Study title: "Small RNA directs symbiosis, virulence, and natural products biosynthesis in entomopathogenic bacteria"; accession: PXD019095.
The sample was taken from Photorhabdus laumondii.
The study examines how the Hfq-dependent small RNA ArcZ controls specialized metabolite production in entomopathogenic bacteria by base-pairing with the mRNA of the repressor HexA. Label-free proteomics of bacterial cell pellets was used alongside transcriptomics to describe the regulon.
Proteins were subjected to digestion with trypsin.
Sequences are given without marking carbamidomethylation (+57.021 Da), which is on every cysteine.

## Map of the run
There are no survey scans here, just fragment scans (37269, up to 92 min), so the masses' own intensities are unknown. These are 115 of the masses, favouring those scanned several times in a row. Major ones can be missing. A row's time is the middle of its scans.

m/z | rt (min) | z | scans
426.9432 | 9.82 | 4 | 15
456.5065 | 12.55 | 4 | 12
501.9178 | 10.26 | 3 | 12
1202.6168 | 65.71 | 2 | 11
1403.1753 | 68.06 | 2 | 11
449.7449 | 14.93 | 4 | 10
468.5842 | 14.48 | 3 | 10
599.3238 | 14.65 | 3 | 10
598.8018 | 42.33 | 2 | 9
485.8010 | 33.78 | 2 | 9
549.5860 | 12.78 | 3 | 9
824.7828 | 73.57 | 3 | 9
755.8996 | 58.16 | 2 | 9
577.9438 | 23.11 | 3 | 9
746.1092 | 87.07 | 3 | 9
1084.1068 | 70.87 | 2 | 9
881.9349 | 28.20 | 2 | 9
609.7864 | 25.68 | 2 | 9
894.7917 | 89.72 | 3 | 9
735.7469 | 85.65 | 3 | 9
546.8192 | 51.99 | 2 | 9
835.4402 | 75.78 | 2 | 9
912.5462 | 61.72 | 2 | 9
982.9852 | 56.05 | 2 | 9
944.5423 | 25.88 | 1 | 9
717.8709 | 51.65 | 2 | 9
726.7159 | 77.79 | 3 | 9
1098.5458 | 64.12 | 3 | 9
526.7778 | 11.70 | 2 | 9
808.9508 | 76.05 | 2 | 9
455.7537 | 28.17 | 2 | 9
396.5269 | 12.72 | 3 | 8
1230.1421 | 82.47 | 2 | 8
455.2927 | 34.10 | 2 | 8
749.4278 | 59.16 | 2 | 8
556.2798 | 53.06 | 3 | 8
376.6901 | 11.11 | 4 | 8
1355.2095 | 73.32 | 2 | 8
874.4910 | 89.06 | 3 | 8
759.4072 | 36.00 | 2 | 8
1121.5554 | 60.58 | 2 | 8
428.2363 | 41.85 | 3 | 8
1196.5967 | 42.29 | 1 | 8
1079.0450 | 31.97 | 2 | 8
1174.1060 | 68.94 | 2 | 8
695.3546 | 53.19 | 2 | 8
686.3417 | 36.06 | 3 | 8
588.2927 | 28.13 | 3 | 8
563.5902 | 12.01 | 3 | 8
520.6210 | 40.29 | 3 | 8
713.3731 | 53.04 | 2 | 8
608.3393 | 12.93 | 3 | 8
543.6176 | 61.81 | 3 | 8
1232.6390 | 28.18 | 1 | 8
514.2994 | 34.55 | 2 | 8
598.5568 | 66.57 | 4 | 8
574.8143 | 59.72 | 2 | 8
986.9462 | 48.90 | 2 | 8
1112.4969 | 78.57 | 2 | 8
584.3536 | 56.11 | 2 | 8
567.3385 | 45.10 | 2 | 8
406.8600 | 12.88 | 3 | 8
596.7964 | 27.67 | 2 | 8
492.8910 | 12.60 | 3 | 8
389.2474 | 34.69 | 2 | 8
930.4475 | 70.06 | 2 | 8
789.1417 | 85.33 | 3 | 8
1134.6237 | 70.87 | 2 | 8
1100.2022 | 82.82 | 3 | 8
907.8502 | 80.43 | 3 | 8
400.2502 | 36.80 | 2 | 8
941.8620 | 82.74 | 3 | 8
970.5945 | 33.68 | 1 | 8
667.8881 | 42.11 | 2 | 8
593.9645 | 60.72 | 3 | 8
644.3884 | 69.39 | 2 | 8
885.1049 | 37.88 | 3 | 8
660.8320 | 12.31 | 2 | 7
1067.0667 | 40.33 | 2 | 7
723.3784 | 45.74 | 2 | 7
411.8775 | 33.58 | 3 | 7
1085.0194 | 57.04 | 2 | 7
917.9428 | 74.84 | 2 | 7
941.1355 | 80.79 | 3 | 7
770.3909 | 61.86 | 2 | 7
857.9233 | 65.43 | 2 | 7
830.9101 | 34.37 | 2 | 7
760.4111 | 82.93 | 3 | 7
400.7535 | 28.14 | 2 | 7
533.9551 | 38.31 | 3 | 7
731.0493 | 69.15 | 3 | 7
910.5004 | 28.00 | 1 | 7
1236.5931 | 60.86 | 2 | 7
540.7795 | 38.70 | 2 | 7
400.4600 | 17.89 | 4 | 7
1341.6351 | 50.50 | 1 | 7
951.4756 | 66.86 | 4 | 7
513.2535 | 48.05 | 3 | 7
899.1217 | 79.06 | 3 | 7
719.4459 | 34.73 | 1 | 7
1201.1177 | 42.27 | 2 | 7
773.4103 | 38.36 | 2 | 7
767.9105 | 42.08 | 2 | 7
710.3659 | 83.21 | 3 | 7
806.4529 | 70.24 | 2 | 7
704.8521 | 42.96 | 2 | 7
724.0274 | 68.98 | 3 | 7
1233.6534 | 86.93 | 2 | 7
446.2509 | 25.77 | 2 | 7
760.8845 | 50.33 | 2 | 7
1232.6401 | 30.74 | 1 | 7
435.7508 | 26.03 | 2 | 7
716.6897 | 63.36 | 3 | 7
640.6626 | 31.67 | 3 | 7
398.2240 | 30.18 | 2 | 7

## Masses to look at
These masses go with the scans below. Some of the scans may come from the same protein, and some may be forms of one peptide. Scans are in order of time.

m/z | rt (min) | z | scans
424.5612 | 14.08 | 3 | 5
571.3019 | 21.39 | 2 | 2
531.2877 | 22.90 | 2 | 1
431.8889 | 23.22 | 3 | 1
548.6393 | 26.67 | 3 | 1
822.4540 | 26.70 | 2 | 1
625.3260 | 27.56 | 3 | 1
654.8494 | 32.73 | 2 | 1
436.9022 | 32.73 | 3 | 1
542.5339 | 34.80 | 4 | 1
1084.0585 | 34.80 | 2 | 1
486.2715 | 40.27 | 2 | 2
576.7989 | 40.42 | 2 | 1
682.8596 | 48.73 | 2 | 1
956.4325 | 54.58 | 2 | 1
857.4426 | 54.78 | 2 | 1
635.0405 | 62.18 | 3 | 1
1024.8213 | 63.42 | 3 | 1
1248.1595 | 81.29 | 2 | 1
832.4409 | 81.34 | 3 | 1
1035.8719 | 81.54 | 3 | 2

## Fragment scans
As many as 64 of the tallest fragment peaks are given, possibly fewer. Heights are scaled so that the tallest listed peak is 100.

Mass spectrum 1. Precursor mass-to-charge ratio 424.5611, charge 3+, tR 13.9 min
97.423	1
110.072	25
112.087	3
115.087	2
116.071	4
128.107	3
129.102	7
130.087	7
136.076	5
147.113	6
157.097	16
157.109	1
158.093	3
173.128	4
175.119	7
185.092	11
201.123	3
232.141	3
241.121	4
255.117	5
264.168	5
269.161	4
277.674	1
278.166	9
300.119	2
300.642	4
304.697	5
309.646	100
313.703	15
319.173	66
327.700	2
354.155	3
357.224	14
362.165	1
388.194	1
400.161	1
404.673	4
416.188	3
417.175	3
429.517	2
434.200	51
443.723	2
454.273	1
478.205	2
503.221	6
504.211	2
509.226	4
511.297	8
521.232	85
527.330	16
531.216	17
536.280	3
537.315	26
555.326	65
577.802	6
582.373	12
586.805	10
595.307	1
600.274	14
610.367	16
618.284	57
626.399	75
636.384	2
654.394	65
Peaks accounted for: no assignments
Proposed sequence: no peptide assigned
Seems to contain ions of: VTRPTVPSNSGR [z=3] - 175.119: y1, 201.123: b2, 232.141: y2, 319.173: y3, 357.224: b3, 454.273: b4, 555.326: b5, 654.394: b6

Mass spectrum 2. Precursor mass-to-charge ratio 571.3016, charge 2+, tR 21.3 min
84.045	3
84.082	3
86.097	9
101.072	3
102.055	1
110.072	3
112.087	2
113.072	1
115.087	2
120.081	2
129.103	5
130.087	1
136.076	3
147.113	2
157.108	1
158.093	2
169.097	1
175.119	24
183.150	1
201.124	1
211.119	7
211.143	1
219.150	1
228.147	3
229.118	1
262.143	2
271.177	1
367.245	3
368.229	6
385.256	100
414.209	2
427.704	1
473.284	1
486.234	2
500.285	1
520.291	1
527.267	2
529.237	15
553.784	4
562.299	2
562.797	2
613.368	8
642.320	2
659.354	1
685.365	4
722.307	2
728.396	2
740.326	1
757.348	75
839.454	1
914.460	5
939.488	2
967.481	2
Peaks accounted for: 84.045: imm. E-H2O, 86.097: imm. L/I, 102.055: imm. E, 112.087: imm. R-NH3, 157.108: y1-H2O, 158.093: y1-NH3, 175.119: y1, 183.150: PL-CO internal, 201.124: DI-CO internal, 211.119: b2-NH3, 211.143: PL internal, 228.147: b2, 229.118: DI internal, 271.177: y2-NH3, 367.245: y3-H2O, 368.229: y3-NH3, 385.256: y3, 414.209: b4, 427.704: b8(2+), 500.285: y4, 527.267: y9-NH3(2+), 529.237: b5, 562.299: precursor-H2O(2+), 562.797: precursor-H2O(2+) isotope, 613.368: y5, 642.320: b6, 728.396: y6, 740.326: b7-NH3, 757.348: b7, 914.460: y8, 939.488: a9, 967.481: b9
Proposed sequence: ARGEDIDPLR - very high
From: Serine--tRNA ligase (serS, Q7N6E7)

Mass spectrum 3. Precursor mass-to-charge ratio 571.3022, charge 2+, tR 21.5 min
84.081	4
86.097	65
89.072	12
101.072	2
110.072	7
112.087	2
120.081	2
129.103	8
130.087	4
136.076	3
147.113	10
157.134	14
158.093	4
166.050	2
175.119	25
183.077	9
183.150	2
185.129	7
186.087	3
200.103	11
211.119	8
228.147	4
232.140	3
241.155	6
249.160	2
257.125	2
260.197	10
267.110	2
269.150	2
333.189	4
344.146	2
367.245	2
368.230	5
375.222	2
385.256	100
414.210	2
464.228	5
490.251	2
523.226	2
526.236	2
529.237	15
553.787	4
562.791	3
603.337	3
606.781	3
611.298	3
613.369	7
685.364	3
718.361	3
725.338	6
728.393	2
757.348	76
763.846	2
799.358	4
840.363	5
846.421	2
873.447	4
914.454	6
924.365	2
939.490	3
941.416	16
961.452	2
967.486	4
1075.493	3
Same precursor as scan 2 and at about the same time. Recurring here: that scan's b5, b7, b9, y1, y3, y5, y6 and y8.
Peaks accounted for: 86.097: imm. L/I, 112.087: imm. R-NH3, 158.093: y1-NH3, 175.119: y1, 211.119: b2-NH3, 228.147: b2, 344.146: DID internal, 367.245: y3-H2O, 368.230: y3-NH3, 385.256: y3, 414.210: b4, 529.237: b5, 562.791: precursor-NH3(2+), 613.369: y5, 728.393: y6, 757.348: b7, 914.454: y8, 939.490: a9, 967.486: b9
Proposed sequence: ARGEDIDPLR - very high
From: Serine--tRNA ligase (serS, Q7N6E7)

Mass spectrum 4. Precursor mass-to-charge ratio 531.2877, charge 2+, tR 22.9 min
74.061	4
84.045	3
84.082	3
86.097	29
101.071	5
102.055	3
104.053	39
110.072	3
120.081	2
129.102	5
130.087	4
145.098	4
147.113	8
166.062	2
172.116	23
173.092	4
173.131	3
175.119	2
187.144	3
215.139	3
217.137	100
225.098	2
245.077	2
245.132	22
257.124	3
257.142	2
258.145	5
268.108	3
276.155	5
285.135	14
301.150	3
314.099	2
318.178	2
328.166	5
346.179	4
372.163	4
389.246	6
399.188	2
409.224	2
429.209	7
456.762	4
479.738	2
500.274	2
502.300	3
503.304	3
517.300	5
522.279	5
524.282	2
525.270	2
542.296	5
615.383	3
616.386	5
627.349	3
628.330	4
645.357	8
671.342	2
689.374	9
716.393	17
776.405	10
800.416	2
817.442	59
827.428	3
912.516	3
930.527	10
Peaks accounted for: 74.061: imm. T, 84.045: imm. E-H2O, 84.082: imm. K-NH3, 86.097: imm. L/I, 101.071: imm. Q, 102.055: imm. E, 104.053: imm. M, 129.102: y1-H2O, 130.087: y1-NH3, 145.098: TA-CO internal, 147.113: y1, 173.092: TA internal, 187.144: LT-CO internal, 215.139: LT internal, 217.137: a2, 245.132: b2, 257.124: QQ internal, 258.145: y2-H2O, 276.155: y2, 301.150: TAQ internal, 328.166: b3-H2O, 346.179: b3, 409.224: y7(2+), 429.209: TAQQ internal, 456.762: y8-H2O(2+), 500.274: y4-NH3, 517.300: y4, 522.279: precursor-H2O(2+), 627.349: y5-H2O, 628.330: y5-NH3, 645.357: y5, 716.393: y6, 800.416: y7-NH3, 817.442: y7, 912.516: y8-H2O, 930.527: y8
Proposed sequence: MLTAQQIEK - very high
From: Histidine biosynthesis bifunctional protein HisIE (hisI, Q7N6I6)

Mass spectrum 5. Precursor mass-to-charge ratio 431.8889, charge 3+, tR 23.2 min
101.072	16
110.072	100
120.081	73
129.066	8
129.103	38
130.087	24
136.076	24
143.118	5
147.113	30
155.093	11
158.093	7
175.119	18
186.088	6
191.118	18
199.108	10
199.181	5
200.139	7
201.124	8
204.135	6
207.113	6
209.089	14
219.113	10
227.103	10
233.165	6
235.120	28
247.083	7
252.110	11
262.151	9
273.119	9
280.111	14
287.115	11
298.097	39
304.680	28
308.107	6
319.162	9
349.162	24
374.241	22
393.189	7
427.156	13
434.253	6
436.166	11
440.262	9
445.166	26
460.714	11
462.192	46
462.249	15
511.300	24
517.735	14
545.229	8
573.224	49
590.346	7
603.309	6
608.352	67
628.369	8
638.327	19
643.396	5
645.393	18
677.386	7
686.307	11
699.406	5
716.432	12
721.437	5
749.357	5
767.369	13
Peaks accounted for: 101.072: imm. Q, 110.072: imm. H, 120.081: imm. F, 129.103: y1-H2O, 130.087: y1-NH3, 147.113: y1, 235.120: PH internal, 252.110: HN internal, 280.111: CF-CO internal, 287.115: b4(2+), 298.097: b2, 304.680: y5(2+), 308.107: CF internal, 349.162: PHN internal, 374.241: y3, 427.156: b3-H2O, 436.166: CFQ internal, 445.166: b3, 460.714: b7(2+), 462.249: LPHN internal, 511.300: y4, 517.735: b8(2+), 545.229: a4, 573.224: b4, 608.352: y5, 686.307: b5, 721.437: y6
Proposed sequence: HCFQLPHNIK - very high
From: Photopexin B (GPY51_19810, A0A6L9JTL4)

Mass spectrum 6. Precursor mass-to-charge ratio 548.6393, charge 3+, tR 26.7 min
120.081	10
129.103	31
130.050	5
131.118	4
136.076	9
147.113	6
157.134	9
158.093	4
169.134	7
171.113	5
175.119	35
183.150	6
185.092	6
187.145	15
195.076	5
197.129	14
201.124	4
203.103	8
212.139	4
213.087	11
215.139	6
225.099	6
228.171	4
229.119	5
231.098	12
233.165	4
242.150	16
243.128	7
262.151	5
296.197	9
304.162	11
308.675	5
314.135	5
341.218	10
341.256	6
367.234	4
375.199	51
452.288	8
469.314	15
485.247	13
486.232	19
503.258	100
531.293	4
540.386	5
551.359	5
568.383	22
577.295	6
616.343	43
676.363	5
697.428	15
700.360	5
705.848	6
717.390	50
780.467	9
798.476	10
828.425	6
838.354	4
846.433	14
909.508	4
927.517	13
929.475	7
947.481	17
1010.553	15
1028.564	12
Peaks accounted for: 158.093: y1-NH3, 175.119: y1, 187.145: TL-CO internal, 197.129: TL-H2O internal, 201.124: VE-CO internal, 203.103: ET-CO internal, 213.087: ET-H2O internal, 215.139: TL internal, 228.171: b2, 229.119: VE internal, 231.098: ET internal, 242.150: LQ internal, 243.128: y4-H2O(2+), 304.162: y2, 308.675: y5(2+), 341.218: VLQ internal, 341.256: b3, 375.199: y3, 452.288: b4-NH3, 469.314: b4, 485.247: y4-H2O, 486.232: y4-NH3, 503.258: y4, 540.386: a5, 551.359: b5-NH3, 568.383: b5, 616.343: y5, 697.428: b6, 700.360: y6-NH3, 717.390: y6, 780.467: b7-H2O, 798.476: b7, 828.425: y7-H2O, 846.433: y7, 909.508: b8-H2O, 927.517: b8, 929.475: y8-H2O, 947.481: y8, 1010.553: b9-H2O, 1028.564: b9
Proposed sequence: KVLQVETETLQAER - very high
From: Serine--tRNA ligase (serS, Q7N6E7)

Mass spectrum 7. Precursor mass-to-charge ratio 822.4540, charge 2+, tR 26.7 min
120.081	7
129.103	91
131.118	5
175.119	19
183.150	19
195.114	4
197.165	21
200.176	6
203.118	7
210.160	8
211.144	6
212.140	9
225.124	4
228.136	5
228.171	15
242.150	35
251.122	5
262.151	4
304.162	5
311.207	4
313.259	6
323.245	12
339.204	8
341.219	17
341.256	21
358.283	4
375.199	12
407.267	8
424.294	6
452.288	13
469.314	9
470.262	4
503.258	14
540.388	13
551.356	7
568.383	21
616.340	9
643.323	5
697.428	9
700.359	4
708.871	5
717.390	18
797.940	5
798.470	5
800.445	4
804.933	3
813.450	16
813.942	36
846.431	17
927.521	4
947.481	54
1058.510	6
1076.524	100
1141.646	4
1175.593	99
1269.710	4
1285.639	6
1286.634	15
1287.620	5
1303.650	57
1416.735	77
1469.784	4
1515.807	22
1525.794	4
Same neutral mass as scan 6, at another charge and at about the same time. The peaks in common include that scan's y1, y2, y3, y4, y5, y6, y7 and y8.
Peaks accounted for: 175.119: y1, 200.176: a2, 210.160: b2-H2O, 211.144: b2-NH3, 228.136: QV internal, 228.171: b2, 242.150: LQ internal, 304.162: y2, 313.259: a3, 323.245: b3-H2O, 341.219: VLQ internal, 341.256: b3, 375.199: y3, 452.288: b4-NH3, 469.314: b4, 470.262: LQVE internal, 503.258: y4, 540.388: a5, 551.356: b5-NH3, 568.383: b5, 616.340: y5, 643.323: y11-H2O(2+), 697.428: b6, 700.359: y6-NH3, 708.871: y12(2+), 717.390: y6, 798.470: b7, 813.450: precursor-H2O(2+), 813.942: precursor-NH3(2+), 846.431: y7, 927.521: b8, 947.481: y8, 1058.510: y9-H2O, 1076.524: y9, 1141.646: b10, 1175.593: y10, 1269.710: b11, 1285.639: y11-H2O, 1286.634: y11-NH3, 1287.620: y11-NH3 isotope, 1303.650: y11, 1416.735: y12, 1469.784: b13, 1515.807: y13
Proposed sequence: KVLQVETETLQAER - very high
From: Serine--tRNA ligase (serS, Q7N6E7)

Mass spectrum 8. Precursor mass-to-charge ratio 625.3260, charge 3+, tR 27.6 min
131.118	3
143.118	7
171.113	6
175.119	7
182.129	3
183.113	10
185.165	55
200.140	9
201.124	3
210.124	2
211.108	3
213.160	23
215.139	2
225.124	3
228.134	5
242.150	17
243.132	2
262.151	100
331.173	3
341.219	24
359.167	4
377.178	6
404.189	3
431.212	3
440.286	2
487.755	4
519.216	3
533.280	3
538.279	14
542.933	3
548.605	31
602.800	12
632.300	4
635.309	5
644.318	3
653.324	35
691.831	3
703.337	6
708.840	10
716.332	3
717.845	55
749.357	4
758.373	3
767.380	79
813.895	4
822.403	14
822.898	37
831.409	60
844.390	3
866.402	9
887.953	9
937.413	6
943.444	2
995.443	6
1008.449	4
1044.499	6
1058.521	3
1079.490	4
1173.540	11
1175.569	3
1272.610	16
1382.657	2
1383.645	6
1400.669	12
Peaks accounted for: 175.119: y1, 185.165: a2, 200.140: QV-CO internal, 213.160: b2, 215.139: TL internal, 228.134: QV internal, 242.150: LQ internal, 262.151: y2, 341.219: b3, 359.167: y3-H2O, 377.178: y3, 431.212: y7(2+), 440.286: b4, 487.755: y8(2+), 533.280: y4, 538.279: y9(2+), 602.800: y10(2+), 644.318: y5-H2O, 653.324: y11(2+), 708.840: y12-H2O(2+), 716.332: y6-NH3, 717.845: y12(2+), 758.373: y13-H2O(2+), 767.380: y13(2+), 822.403: y14-H2O(2+), 822.898: y14-NH3(2+), 831.409: y14(2+), 844.390: y7-NH3, 887.953: y15(2+), 1058.521: y9-NH3
Proposed sequence: VLQVETETLQAERN[+0.9840]SR - very high
From: Serine--tRNA ligase (serS, Q7N6E7)

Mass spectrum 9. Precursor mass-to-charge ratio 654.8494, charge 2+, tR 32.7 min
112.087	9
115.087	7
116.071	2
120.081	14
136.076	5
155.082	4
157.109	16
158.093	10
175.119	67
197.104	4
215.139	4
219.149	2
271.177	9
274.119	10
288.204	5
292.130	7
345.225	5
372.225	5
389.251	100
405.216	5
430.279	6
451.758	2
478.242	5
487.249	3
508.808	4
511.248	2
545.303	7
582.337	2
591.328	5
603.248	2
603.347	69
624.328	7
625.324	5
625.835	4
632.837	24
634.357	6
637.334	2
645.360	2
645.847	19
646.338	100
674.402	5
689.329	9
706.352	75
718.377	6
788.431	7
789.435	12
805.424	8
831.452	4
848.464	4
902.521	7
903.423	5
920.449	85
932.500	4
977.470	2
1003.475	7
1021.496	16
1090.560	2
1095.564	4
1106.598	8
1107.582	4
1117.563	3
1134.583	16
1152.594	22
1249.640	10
Peaks accounted for: 112.087: imm. R-NH3, 136.076: imm. Y, 157.109: y1-H2O, 158.093: y1-NH3, 175.119: y1, 197.104: b2-NH3, 215.139: TL internal, 271.177: y2-NH3, 288.204: y2, 372.225: y3-NH3, 389.251: y3, 478.242: b4, 487.249: y4-NH3, 511.248: b9(2+), 591.328: b5, 603.347: y5, 645.847: precursor-H2O(2+), 646.338: precursor-NH3(2+), 689.329: b6-NH3, 706.352: b6, 718.377: y6, 805.424: b7, 831.452: y7, 903.423: b8-NH3, 920.449: b8, 932.500: y8, 1021.496: b9, 1095.564: y9, 1106.598: a10, 1117.563: b10-NH3, 1134.583: b10, 1152.594: y10
Proposed sequence: RGYTLDVDTLR - very high
From: Serine--tRNA ligase (serS, Q7N6E7)

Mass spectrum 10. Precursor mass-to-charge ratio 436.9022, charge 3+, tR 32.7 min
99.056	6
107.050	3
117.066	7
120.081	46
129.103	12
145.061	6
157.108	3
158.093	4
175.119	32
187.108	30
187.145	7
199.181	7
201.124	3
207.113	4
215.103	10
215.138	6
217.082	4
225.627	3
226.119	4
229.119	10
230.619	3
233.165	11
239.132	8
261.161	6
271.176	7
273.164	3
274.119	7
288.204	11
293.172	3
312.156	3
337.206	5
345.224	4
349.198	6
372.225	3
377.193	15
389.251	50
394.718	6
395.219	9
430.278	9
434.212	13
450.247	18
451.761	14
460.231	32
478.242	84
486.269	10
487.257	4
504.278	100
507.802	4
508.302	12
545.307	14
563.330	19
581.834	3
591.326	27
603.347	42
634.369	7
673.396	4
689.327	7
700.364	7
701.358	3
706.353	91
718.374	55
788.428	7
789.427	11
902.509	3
Same neutral mass as scan 9, in a different charge state and at about the same time. The peaks in common include scan 9's b4, b5, b6, y1, y2, y3, y5 and y6.
Peaks accounted for: 99.056: b2-NH3(2+), 157.108: y1-H2O, 158.093: y1-NH3, 175.119: y1, 187.108: DV-CO internal, 187.145: TL-CO internal, 201.124: LD-CO internal, 215.103: DV internal, 215.138: TL internal, 217.082: DT internal, 229.119: LD internal, 230.619: b4-H2O(2+), 271.176: y2-NH3, 288.204: y2, 293.172: y5-H2O(2+), 349.198: a3, 372.225: y3-NH3, 377.193: b3, 389.251: y3, 450.247: a4, 460.231: b4-H2O, 478.242: b4, 486.269: y4-H2O, 487.257: y4-NH3, 504.278: y4, 563.330: a5, 591.326: b5, 603.347: y5, 689.327: b6-NH3, 700.364: y6-H2O, 701.358: y6-H2O isotope, 706.353: b6, 718.374: y6
Proposed sequence: RGYTLDVDTLR - very high
From: Serine--tRNA ligase (serS, Q7N6E7)

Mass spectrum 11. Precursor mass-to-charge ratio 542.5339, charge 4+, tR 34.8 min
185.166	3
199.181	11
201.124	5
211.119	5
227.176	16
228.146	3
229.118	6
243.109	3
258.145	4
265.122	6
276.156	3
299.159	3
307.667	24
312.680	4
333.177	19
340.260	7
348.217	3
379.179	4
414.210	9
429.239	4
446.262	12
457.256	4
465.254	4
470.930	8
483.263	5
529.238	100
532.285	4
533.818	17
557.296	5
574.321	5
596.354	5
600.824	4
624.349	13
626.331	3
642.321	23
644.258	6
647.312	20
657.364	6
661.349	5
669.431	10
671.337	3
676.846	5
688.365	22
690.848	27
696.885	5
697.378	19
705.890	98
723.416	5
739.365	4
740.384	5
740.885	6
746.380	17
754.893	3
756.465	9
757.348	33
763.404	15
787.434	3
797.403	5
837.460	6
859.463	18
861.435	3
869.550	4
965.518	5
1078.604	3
Compared with scan 3, this peptide measures about 1025.52 Da heavier. The peaks in common include that scan's b2, b4, b5 and b7.
Peaks accounted for: 201.124: DI-CO internal, 211.119: b2-NH3, 228.146: b2, 229.118: DI internal, 243.109: NQ internal, 258.145: y2-H2O, 265.122: b5(2+), 276.156: y2, 333.177: y3, 379.179: b7(2+), 414.210: b4, 429.239: y4-NH3, 446.262: y4, 470.930: y12(3+), 529.238: b5, 557.296: y5-NH3, 574.321: y5, 600.824: y10(2+), 624.349: PLRQE internal, 626.331: b11(2+), 642.321: b6, 657.364: y11(2+), 671.337: y6-NH3, 688.365: y6, 690.848: b12(2+), 696.885: y12-H2O(2+), 697.378: y12-NH3(2+), 705.890: y12(2+), 723.416: PLRQEV internal, 740.384: b13(2+), 740.885: b13(2+) isotope, 754.893: y13-NH3(2+), 757.348: b7, 763.404: y13(2+), 787.434: y7, 797.403: b14(2+), 861.435: b15(2+)
Proposed sequence: ARGEDIDPLRQEVNQLGEK - very high
From: Serine--tRNA ligase (serS, Q7N6E7)
Probable co-eluting peptide: ILLVDGGGSVR [z=2] - 227.176: b2, 340.260: b3, 532.285: y6, 647.312: y7, 746.380: y8, 859.463: y9

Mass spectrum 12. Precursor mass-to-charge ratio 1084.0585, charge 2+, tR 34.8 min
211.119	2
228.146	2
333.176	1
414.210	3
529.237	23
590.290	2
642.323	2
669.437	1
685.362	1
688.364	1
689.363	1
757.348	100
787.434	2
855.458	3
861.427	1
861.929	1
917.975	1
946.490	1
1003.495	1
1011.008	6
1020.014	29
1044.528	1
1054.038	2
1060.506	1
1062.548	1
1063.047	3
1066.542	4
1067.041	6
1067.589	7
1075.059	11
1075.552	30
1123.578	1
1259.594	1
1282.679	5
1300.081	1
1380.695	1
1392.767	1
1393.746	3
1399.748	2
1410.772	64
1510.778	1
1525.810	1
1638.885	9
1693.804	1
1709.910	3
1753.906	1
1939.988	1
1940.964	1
Same neutral mass as scan 11, at another charge and at about the same time. Shared peaks include that scan's b4, b5, b6, b7, b15(2+), y3, y6 and y7.
Peaks accounted for: 211.119: b2-NH3, 228.146: b2, 333.176: y3, 414.210: b4, 529.237: b5, 642.323: b6, 688.364: y6, 757.348: b7, 787.434: y7, 861.427: b15(2+), 861.929: b15(2+) isotope, 917.975: b16(2+), 946.490: b17(2+), 1011.008: b18(2+), 1044.528: y9, 1075.059: precursor-H2O(2+), 1075.552: precursor-NH3(2+), 1123.578: b10, 1380.695: b12, 1392.767: y12-H2O, 1393.746: y12-NH3, 1410.772: y12, 1525.810: y13, 1638.885: y14, 1753.906: y15, 1939.988: y17, 1940.964: y17 isotope
Proposed sequence: ARGEDIDPLRQEVNQLGEK - very high
From: Serine--tRNA ligase (serS, Q7N6E7)

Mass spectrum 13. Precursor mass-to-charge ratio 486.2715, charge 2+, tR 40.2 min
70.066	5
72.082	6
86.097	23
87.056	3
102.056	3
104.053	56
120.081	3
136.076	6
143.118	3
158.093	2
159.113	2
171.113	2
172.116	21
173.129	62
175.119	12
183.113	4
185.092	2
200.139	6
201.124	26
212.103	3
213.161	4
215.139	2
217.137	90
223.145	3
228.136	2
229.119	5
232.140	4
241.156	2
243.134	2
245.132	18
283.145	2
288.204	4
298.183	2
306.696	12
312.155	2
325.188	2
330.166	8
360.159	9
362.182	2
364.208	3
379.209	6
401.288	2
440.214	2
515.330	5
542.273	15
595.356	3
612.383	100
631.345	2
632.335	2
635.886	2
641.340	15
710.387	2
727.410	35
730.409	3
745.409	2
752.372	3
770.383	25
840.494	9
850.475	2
Peaks accounted for: 70.066: imm. P, 86.097: imm. L/I, 87.056: imm. N, 104.053: imm. M, 158.093: y1-NH3, 175.119: y1, 200.139: NI-CO internal, 212.103: PN internal, 217.137: a2, 228.136: NI internal, 229.119: LD internal, 245.132: b2, 288.204: y2, 298.183: y5-NH3(2+), 306.696: y5(2+), 325.188: PNI internal, 360.159: b3, 364.208: y6(2+), 401.288: y3, 440.214: LDPN internal, 515.330: y4, 595.356: y5-NH3, 612.383: y5, 710.387: y6-NH3, 727.410: y6, 840.494: y7
Proposed sequence: MLDPNILR - very high
From: Serine--tRNA ligase (serS, Q7N6E7)
Probable co-eluting peptide: SLEVYFGR [z=2] - 201.124: b2, 232.140: y2, 330.166: b3, 379.209: y3, 542.273: y4, 641.340: y5, 770.383: y6

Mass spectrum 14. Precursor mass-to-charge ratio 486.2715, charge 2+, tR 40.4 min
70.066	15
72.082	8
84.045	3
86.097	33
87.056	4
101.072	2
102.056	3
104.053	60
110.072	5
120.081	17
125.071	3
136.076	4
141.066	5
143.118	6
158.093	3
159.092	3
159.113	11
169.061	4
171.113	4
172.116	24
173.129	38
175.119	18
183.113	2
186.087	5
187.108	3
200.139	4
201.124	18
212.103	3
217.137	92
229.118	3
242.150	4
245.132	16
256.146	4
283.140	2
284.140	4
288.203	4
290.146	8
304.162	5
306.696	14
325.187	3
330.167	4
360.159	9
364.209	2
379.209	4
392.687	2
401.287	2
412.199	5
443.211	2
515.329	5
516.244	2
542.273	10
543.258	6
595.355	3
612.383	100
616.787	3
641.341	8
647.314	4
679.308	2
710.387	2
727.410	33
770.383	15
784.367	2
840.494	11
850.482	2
The same precursor as scan 13 and at about the same time. The peaks in common include scan 13's y2, y3, y4, y5, y5(2+), y6, y6(2+) and y7.
Peaks accounted for: 70.066: imm. P, 86.097: imm. L/I, 87.056: imm. N, 104.053: imm. M, 158.093: y1-NH3, 175.119: y1, 212.103: PN internal, 217.137: a2, 229.118: LD internal, 245.132: b2, 288.203: y2, 306.696: y5(2+), 325.187: PNI internal, 360.159: b3, 364.209: y6(2+), 401.287: y3, 515.329: y4, 595.355: y5-NH3, 612.383: y5, 710.387: y6-NH3, 727.410: y6, 840.494: y7
Proposed sequence: MLDPNILR - very high
From: Serine--tRNA ligase (serS, Q7N6E7)
Probable co-eluting peptide: SLEVYFGR [z=2] - 201.124: b2, 330.167: b3, 379.209: y3, 542.273: y4, 641.341: y5, 770.383: y6

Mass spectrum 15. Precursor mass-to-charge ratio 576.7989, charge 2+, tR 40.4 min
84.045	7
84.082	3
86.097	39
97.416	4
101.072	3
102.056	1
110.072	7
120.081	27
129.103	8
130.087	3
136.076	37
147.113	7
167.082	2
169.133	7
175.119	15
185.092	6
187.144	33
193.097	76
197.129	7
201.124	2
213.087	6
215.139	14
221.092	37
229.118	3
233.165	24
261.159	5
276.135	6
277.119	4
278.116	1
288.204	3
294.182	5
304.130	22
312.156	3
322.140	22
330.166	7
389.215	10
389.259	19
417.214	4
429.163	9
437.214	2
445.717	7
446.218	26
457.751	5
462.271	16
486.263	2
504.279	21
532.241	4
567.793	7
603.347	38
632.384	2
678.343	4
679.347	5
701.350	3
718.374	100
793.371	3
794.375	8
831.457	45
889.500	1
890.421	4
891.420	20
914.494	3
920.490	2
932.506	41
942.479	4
Compared with scan 9, the neutral mass is about 156.10 Da lighter. The peaks in common include scan 9's y1, y2, y5, y6, y7 and y8. Shifted by that mass: that scan's b4 to 322.140 (b3 here).
Peaks accounted for: 86.097: imm. L/I, 136.076: imm. Y, 175.119: y1, 187.144: TL-CO internal, 193.097: a2, 197.129: TL-H2O internal, 201.124: LD-CO internal, 215.139: TL internal, 221.092: b2, 229.118: LD internal, 288.204: y2, 304.130: b3-H2O, 312.156: TLD-H2O internal, 322.140: b3, 330.166: TLD internal, 417.214: b4-H2O, 457.751: y8-H2O(2+), 486.263: y4-H2O, 504.279: y4, 532.241: b5-H2O, 567.793: precursor-H2O(2+), 603.347: y5, 701.350: y6-NH3, 718.374: y6, 831.457: y7, 914.494: y8-H2O, 932.506: y8
Proposed sequence: GYTLDVDTLR - very high
From: Serine--tRNA ligase (serS, Q7N6E7)

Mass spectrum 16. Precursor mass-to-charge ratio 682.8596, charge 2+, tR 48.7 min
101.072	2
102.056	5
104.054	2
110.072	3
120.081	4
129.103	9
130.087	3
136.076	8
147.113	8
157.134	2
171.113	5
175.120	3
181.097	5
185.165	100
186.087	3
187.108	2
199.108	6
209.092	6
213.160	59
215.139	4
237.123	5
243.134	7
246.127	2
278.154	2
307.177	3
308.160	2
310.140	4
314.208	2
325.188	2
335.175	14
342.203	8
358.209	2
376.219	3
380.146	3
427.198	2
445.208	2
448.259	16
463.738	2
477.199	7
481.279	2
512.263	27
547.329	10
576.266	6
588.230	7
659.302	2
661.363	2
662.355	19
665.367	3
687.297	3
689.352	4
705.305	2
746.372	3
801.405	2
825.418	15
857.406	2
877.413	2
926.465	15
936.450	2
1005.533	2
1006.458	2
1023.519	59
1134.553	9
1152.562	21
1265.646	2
Peaks accounted for: 102.056: imm. E, 104.054: imm. M, 129.103: y1-H2O, 130.087: y1-NH3, 136.076: imm. Y, 147.113: y1, 171.113: LG internal, 181.097: PT-H2O internal, 185.165: a2, 199.108: PT internal, 213.160: b2, 215.139: IE-CO internal, 243.134: IE internal, 278.154: y2, 314.208: a3, 335.175: y3, 342.203: b3, 380.146: TYD internal, 448.259: y4, 463.738: y8(2+), 477.199: PTYD internal, 512.263: y9(2+), 547.329: y5, 576.266: PTYDV internal, 662.355: y6, 689.352: PTYDVL internal, 825.418: y7, 926.465: y8, 1023.519: y9, 1134.553: y10-H2O, 1152.562: y10, 1265.646: y11
Proposed sequence: VIEPTYDVLGMK - very high
From: dihydrouracil dehydrogenase (NAD(+)) (GPY51_09515, A0A6L9JI73)

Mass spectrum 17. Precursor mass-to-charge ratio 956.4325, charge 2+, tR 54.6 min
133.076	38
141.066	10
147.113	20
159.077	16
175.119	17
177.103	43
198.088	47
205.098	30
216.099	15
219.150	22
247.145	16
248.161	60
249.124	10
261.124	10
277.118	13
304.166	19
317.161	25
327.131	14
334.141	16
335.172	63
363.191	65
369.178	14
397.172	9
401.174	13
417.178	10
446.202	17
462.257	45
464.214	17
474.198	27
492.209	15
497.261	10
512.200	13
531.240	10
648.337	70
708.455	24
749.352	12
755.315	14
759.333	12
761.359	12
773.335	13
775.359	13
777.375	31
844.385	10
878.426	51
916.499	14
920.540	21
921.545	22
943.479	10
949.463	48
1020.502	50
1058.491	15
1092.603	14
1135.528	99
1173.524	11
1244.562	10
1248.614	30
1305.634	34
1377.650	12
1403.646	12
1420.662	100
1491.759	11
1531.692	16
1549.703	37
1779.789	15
Peaks accounted for: 141.066: b2-H2O, 147.113: y1, 159.077: b2, 177.103: GF-CO internal, 198.088: b3-H2O, 205.098: GF internal, 216.099: b3, 248.161: y2, 249.124: FE-CO internal, 277.118: FE internal, 334.141: GFE internal, 363.191: y3, 401.174: N[+0.9840]GID internal, 417.178: TEW internal, 462.257: y4, 464.214: a5, 474.198: b5-H2O, 492.209: b5, 648.337: y5, 759.333: b8-H2O, 775.359: y14(2+), 777.375: y6, 878.426: y7, 949.463: y8, 1020.502: y9, 1248.614: y11, 1305.634: y12, 1403.646: y13-NH3, 1420.662: y13
Proposed sequence: GTGFEN[+0.9840]GIDAATEWVDTK - very high
From: Photopexin B (GPY51_19810, A0A6L9JTL4)

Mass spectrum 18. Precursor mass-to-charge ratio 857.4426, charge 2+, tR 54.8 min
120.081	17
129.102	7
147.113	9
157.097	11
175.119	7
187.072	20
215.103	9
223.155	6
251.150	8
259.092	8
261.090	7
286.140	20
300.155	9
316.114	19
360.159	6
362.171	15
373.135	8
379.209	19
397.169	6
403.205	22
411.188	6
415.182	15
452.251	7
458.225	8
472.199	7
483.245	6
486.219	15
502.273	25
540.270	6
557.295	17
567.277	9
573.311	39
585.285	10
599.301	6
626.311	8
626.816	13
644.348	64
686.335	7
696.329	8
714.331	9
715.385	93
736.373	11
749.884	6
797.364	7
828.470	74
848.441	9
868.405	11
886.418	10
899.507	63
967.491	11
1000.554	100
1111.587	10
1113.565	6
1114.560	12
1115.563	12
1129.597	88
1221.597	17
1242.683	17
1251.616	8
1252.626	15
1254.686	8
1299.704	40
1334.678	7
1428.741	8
Peaks accounted for: 129.102: a2, 157.097: b2, 175.119: y1, 187.072: GE internal, 259.092: EE internal, 286.140: b3, 300.155: EGL internal, 316.114: GEE internal, 373.135: GEEG internal, 397.169: b4-H2O, 403.205: y3, 415.182: b4, 502.273: y4, 557.295: a6, 567.277: b6-H2O, 573.311: y5, 585.285: b6, 644.348: y6, 686.335: a7, 714.331: b7, 715.385: y7, 797.364: b8-H2O, 828.470: y8, 848.441: precursor-H2O(2+), 868.405: b9-H2O, 886.418: b9, 899.507: y9, 1000.554: y10, 1111.587: y11-H2O, 1129.597: y11, 1242.683: y12, 1299.704: y13, 1428.741: y14
Proposed sequence: VGEEGLETALAAAVNNR - very high
From: Histidine biosynthesis bifunctional protein HisIE (hisI, Q7N6I6)

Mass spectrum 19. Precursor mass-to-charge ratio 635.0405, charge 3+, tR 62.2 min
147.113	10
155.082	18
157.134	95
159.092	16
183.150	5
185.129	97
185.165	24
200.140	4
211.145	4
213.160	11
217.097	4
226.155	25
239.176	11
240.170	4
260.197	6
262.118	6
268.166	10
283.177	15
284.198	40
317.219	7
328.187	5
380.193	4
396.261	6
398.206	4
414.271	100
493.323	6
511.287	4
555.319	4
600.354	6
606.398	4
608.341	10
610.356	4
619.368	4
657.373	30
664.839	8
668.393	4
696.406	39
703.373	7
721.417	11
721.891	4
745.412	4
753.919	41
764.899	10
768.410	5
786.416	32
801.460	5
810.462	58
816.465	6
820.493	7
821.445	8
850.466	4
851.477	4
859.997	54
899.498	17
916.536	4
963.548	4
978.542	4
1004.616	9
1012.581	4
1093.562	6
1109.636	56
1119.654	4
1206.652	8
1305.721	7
Peaks accounted for: 147.113: y1, 155.082: GP internal, 157.134: a2, 159.092: imm. W, 183.150: PI-CO internal, 185.129: b2, 185.165: LV-CO internal, 211.145: PI internal, 213.160: LV internal, 226.155: PK internal, 260.197: y2, 268.166: PGL internal, 283.177: GPK internal, 284.198: b3, 317.219: y3, 328.187: VID internal, 396.261: y4-H2O, 398.206: DGPK internal, 414.271: y4, 555.319: y10(2+), 600.354: y5, 619.368: y11(2+), 657.373: y6, 696.406: y13(2+), 753.919: y14(2+), 768.410: y7-H2O, 786.416: y7, 801.460: y15-H2O(2+), 810.462: y15(2+), 851.477: y16-NH3(2+), 859.997: y16(2+), 899.498: y8, 916.536: y17(2+), 1004.616: b10, 1012.581: y9, 1109.636: y10
Proposed sequence: ALVIDGPKPIIEGWPGLK - very high
From: Photopexin B (GPY51_19810, A0A6L9JTL4)

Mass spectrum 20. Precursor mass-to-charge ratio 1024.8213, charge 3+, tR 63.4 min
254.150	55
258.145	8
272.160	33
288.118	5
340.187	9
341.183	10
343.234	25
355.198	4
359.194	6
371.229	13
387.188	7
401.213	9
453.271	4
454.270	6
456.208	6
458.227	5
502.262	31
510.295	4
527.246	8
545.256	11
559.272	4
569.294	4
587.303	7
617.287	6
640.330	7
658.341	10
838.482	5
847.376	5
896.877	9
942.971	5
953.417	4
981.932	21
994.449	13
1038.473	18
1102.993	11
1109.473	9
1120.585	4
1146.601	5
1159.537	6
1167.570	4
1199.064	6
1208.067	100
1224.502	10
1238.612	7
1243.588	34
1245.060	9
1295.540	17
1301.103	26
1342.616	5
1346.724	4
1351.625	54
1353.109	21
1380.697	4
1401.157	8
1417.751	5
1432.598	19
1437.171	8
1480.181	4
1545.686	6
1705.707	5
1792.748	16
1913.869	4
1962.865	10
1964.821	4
Peaks accounted for: 254.150: b3-H2O, 258.145: SAV internal, 272.160: b3, 288.118: TDA internal, 340.187: PLE internal, 343.234: a4, 359.194: SAVT internal, 371.229: b4, 387.188: AVTD internal, 401.213: y3, 453.271: PLEL internal, 454.270: b5-H2O, 502.262: y4, 510.295: PLELG internal, 569.294: b6-H2O, 587.303: b6, 617.287: y5, 640.330: b7-H2O, 658.341: b7, 847.376: y7, 896.877: y15(2+), 953.417: y16(2+), 981.932: y17(2+), 994.449: y8, 1038.473: y18(2+), 1102.993: y19(2+), 1109.473: y9, 1159.537: y20(2+), 1199.064: y21-H2O(2+), 1208.067: y21(2+), 1224.502: y10, 1243.588: y22(2+), 1295.540: y11, 1301.103: y23(2+), 1342.616: y24-H2O(2+), 1351.625: y24(2+), 1401.157: y25(2+), 1432.598: y12, 1480.181: y27(2+), 1545.686: y13, 1705.707: y14, 1792.748: y15, 1962.865: y17
Proposed sequence: ISAVTDAPLELGISCLHADDFTEDTPER - very high
From: dihydrouracil dehydrogenase (NAD(+)) (GPY51_09515, A0A6L9JI73)

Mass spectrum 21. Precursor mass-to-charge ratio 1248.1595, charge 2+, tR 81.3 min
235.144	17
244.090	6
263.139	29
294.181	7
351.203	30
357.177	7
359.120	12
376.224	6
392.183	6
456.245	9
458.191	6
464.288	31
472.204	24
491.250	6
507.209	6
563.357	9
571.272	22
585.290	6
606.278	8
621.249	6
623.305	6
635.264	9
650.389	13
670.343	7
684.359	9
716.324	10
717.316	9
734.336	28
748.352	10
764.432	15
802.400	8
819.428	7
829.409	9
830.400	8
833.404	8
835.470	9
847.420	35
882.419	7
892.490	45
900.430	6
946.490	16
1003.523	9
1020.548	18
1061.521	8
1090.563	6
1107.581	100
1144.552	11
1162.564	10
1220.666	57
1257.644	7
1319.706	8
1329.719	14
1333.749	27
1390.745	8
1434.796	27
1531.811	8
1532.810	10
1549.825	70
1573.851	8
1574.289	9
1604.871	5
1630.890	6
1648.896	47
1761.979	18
Peaks accounted for: 235.144: a2, 244.090: DQ internal, 263.139: b2, 294.181: y2, 351.203: y3, 357.177: DQL internal, 359.120: DDQ internal, 376.224: b3, 392.183: YID internal, 456.245: DQLV internal, 464.288: y4, 472.204: IDDQ internal, 491.250: b4, 507.209: YIDD internal, 563.357: y5, 606.278: b5, 650.389: y6, 716.324: b6-H2O, 717.316: b6-NH3, 734.336: b6, 764.432: y7, 819.428: a7, 829.409: b7-H2O, 830.400: b7-NH3, 835.470: y8, 847.420: b7, 892.490: y9, 946.490: b8, 1003.523: y10-NH3, 1020.548: y10, 1061.521: b9, 1090.563: y11-NH3, 1107.581: y11, 1144.552: b10-H2O, 1162.564: b10, 1220.666: y12, 1257.644: b11-H2O, 1333.749: y13, 1434.796: y14, 1531.811: y15-H2O, 1532.810: y15-NH3, 1549.825: y15, 1630.890: y16-H2O, 1648.896: y16, 1761.979: y17
Proposed sequence: VYIDDQLVDTLISQGANSVLGFK - very high
From: Photopexin B (GPY51_19810, A0A6L9JTL4)

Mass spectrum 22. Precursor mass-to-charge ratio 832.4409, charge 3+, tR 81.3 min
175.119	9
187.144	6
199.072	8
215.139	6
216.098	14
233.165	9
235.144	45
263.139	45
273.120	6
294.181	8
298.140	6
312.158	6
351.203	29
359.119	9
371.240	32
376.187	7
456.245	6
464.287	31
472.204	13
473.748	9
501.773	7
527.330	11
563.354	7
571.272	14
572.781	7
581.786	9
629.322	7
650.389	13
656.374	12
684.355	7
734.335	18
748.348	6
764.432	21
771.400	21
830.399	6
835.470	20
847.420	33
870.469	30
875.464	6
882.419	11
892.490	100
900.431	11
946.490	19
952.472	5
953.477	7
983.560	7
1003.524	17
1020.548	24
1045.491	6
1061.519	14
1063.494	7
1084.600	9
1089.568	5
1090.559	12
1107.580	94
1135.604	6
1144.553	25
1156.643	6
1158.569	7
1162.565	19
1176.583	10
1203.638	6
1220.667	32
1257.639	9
The same neutral mass as scan 21, in a different charge state and at about the same time. The peaks in common include scan 21's y5, y6, y7, y8, y9, y10, y11 and y12.
Peaks accounted for: 187.144: TL-CO internal, 215.139: TL internal, 216.098: SQ internal, 235.144: a2, 263.139: b2, 273.120: SQG internal, 294.181: y2, 351.203: y3, 359.119: DDQ internal, 456.245: DQLV internal, 464.287: y4, 472.204: IDDQ internal, 501.773: y10-H2O(2+), 563.354: y5, 650.389: y6, 734.335: b6, 764.432: y7, 830.399: b7-NH3, 835.470: y8, 847.420: b7, 875.464: y9-NH3, 892.490: y9, 946.490: b8, 1003.524: y10-NH3, 1020.548: y10, 1061.519: b9, 1089.568: y11-H2O, 1090.559: y11-NH3, 1107.580: y11, 1144.553: b10-H2O, 1162.565: b10, 1203.638: y12-NH3, 1220.667: y12, 1257.639: b11-H2O
Proposed sequence: VYIDDQLVDTLISQGANSVLGFK - very high
From: Photopexin B (GPY51_19810, A0A6L9JTL4)

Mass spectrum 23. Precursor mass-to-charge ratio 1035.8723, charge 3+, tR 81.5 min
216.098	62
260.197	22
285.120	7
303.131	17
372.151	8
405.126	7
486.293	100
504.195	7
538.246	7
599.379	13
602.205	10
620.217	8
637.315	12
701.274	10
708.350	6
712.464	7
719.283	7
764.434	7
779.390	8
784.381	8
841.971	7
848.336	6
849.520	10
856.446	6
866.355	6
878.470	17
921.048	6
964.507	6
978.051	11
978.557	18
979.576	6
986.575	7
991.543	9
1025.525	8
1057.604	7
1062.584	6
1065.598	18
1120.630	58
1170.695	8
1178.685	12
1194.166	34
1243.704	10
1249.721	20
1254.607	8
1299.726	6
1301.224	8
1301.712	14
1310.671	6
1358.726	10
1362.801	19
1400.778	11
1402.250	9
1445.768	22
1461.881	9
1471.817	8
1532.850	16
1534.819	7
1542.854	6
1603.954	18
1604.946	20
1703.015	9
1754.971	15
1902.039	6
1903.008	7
Peaks accounted for: no assignments
Proposed sequence: unidentified
Seems to contain ions of: SQSSNDVFPTAMHVAAVIALSEHLIPELK [z=3] - 216.098: b2, 260.197: y2, 303.131: b3, 486.293: y4, 599.379: y5, 712.464: y6, 849.520: y7, 978.557: y8, 1065.598: y9, 1178.685: y10, 1249.721: y11, 1362.801: y12, 1461.881: y13, 1603.954: y15, 1703.015: y16

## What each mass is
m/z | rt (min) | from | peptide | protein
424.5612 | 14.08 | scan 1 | not assigned | -
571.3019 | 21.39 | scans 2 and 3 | ARGEDIDPLR | serS
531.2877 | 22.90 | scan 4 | MLTAQQIEK | hisI
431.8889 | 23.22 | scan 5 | HCFQLPHNIK | Photopexin B (A0A6L9JTL4)
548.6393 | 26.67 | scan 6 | KVLQVETETLQAER | serS
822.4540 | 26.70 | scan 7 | KVLQVETETLQAER | serS
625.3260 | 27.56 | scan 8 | VLQVETETLQAERN[+0.9840]SR | serS
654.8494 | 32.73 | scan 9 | RGYTLDVDTLR | serS
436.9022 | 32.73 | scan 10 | RGYTLDVDTLR | serS
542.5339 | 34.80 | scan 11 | ARGEDIDPLRQEVNQLGEK | serS
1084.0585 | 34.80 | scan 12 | ARGEDIDPLRQEVNQLGEK | serS
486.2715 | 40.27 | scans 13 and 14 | MLDPNILR | serS
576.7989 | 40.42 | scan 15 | GYTLDVDTLR | serS
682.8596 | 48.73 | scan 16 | VIEPTYDVLGMK | dihydrouracil dehydrogenase (NAD(+)) (A0A6L9JI73)
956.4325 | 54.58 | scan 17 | GTGFEN[+0.9840]GIDAATEWVDTK | Photopexin B (A0A6L9JTL4)
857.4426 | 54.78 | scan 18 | VGEEGLETALAAAVNNR | hisI
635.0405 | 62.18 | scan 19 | ALVIDGPKPIIEGWPGLK | Photopexin B (A0A6L9JTL4)
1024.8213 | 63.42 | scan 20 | ISAVTDAPLELGISCLHADDFTEDTPER | dihydrouracil dehydrogenase (NAD(+)) (A0A6L9JI73)
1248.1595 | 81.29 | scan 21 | VYIDDQLVDTLISQGANSVLGFK | Photopexin B (A0A6L9JTL4)
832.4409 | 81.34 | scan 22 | VYIDDQLVDTLISQGANSVLGFK | Photopexin B (A0A6L9JTL4)
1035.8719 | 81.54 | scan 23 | not assigned | -

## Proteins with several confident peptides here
- Scans 2, 3, 6, 7, 8, 9, 10, 11, 12, 13, 14 and 15: 7 peptides of Serine--tRNA ligase (serS, Q7N6E7). These scans cover residues 1-8, 21-31, 38-54 and 63-81 of its 429 residues.
- Scans 4 and 18: 2 peptides of Histidine biosynthesis bifunctional protein HisIE (hisI, Q7N6I6). These scans cover residues 1-9 and 150-166 of its 201 residues.
- Scans 5, 17, 19, 21 and 22: 4 peptides of Photopexin B (GPY51_19810, A0A6L9JTL4). These scans cover residues 72-107, 232-241 and 258-280 of its 340 residues.
- Scans 16 and 20: 2 peptides of dihydrouracil dehydrogenase (NAD(+)) (GPY51_09515, A0A6L9JI73). These scans cover residues 5-16 and 117-144 of its 289 residues.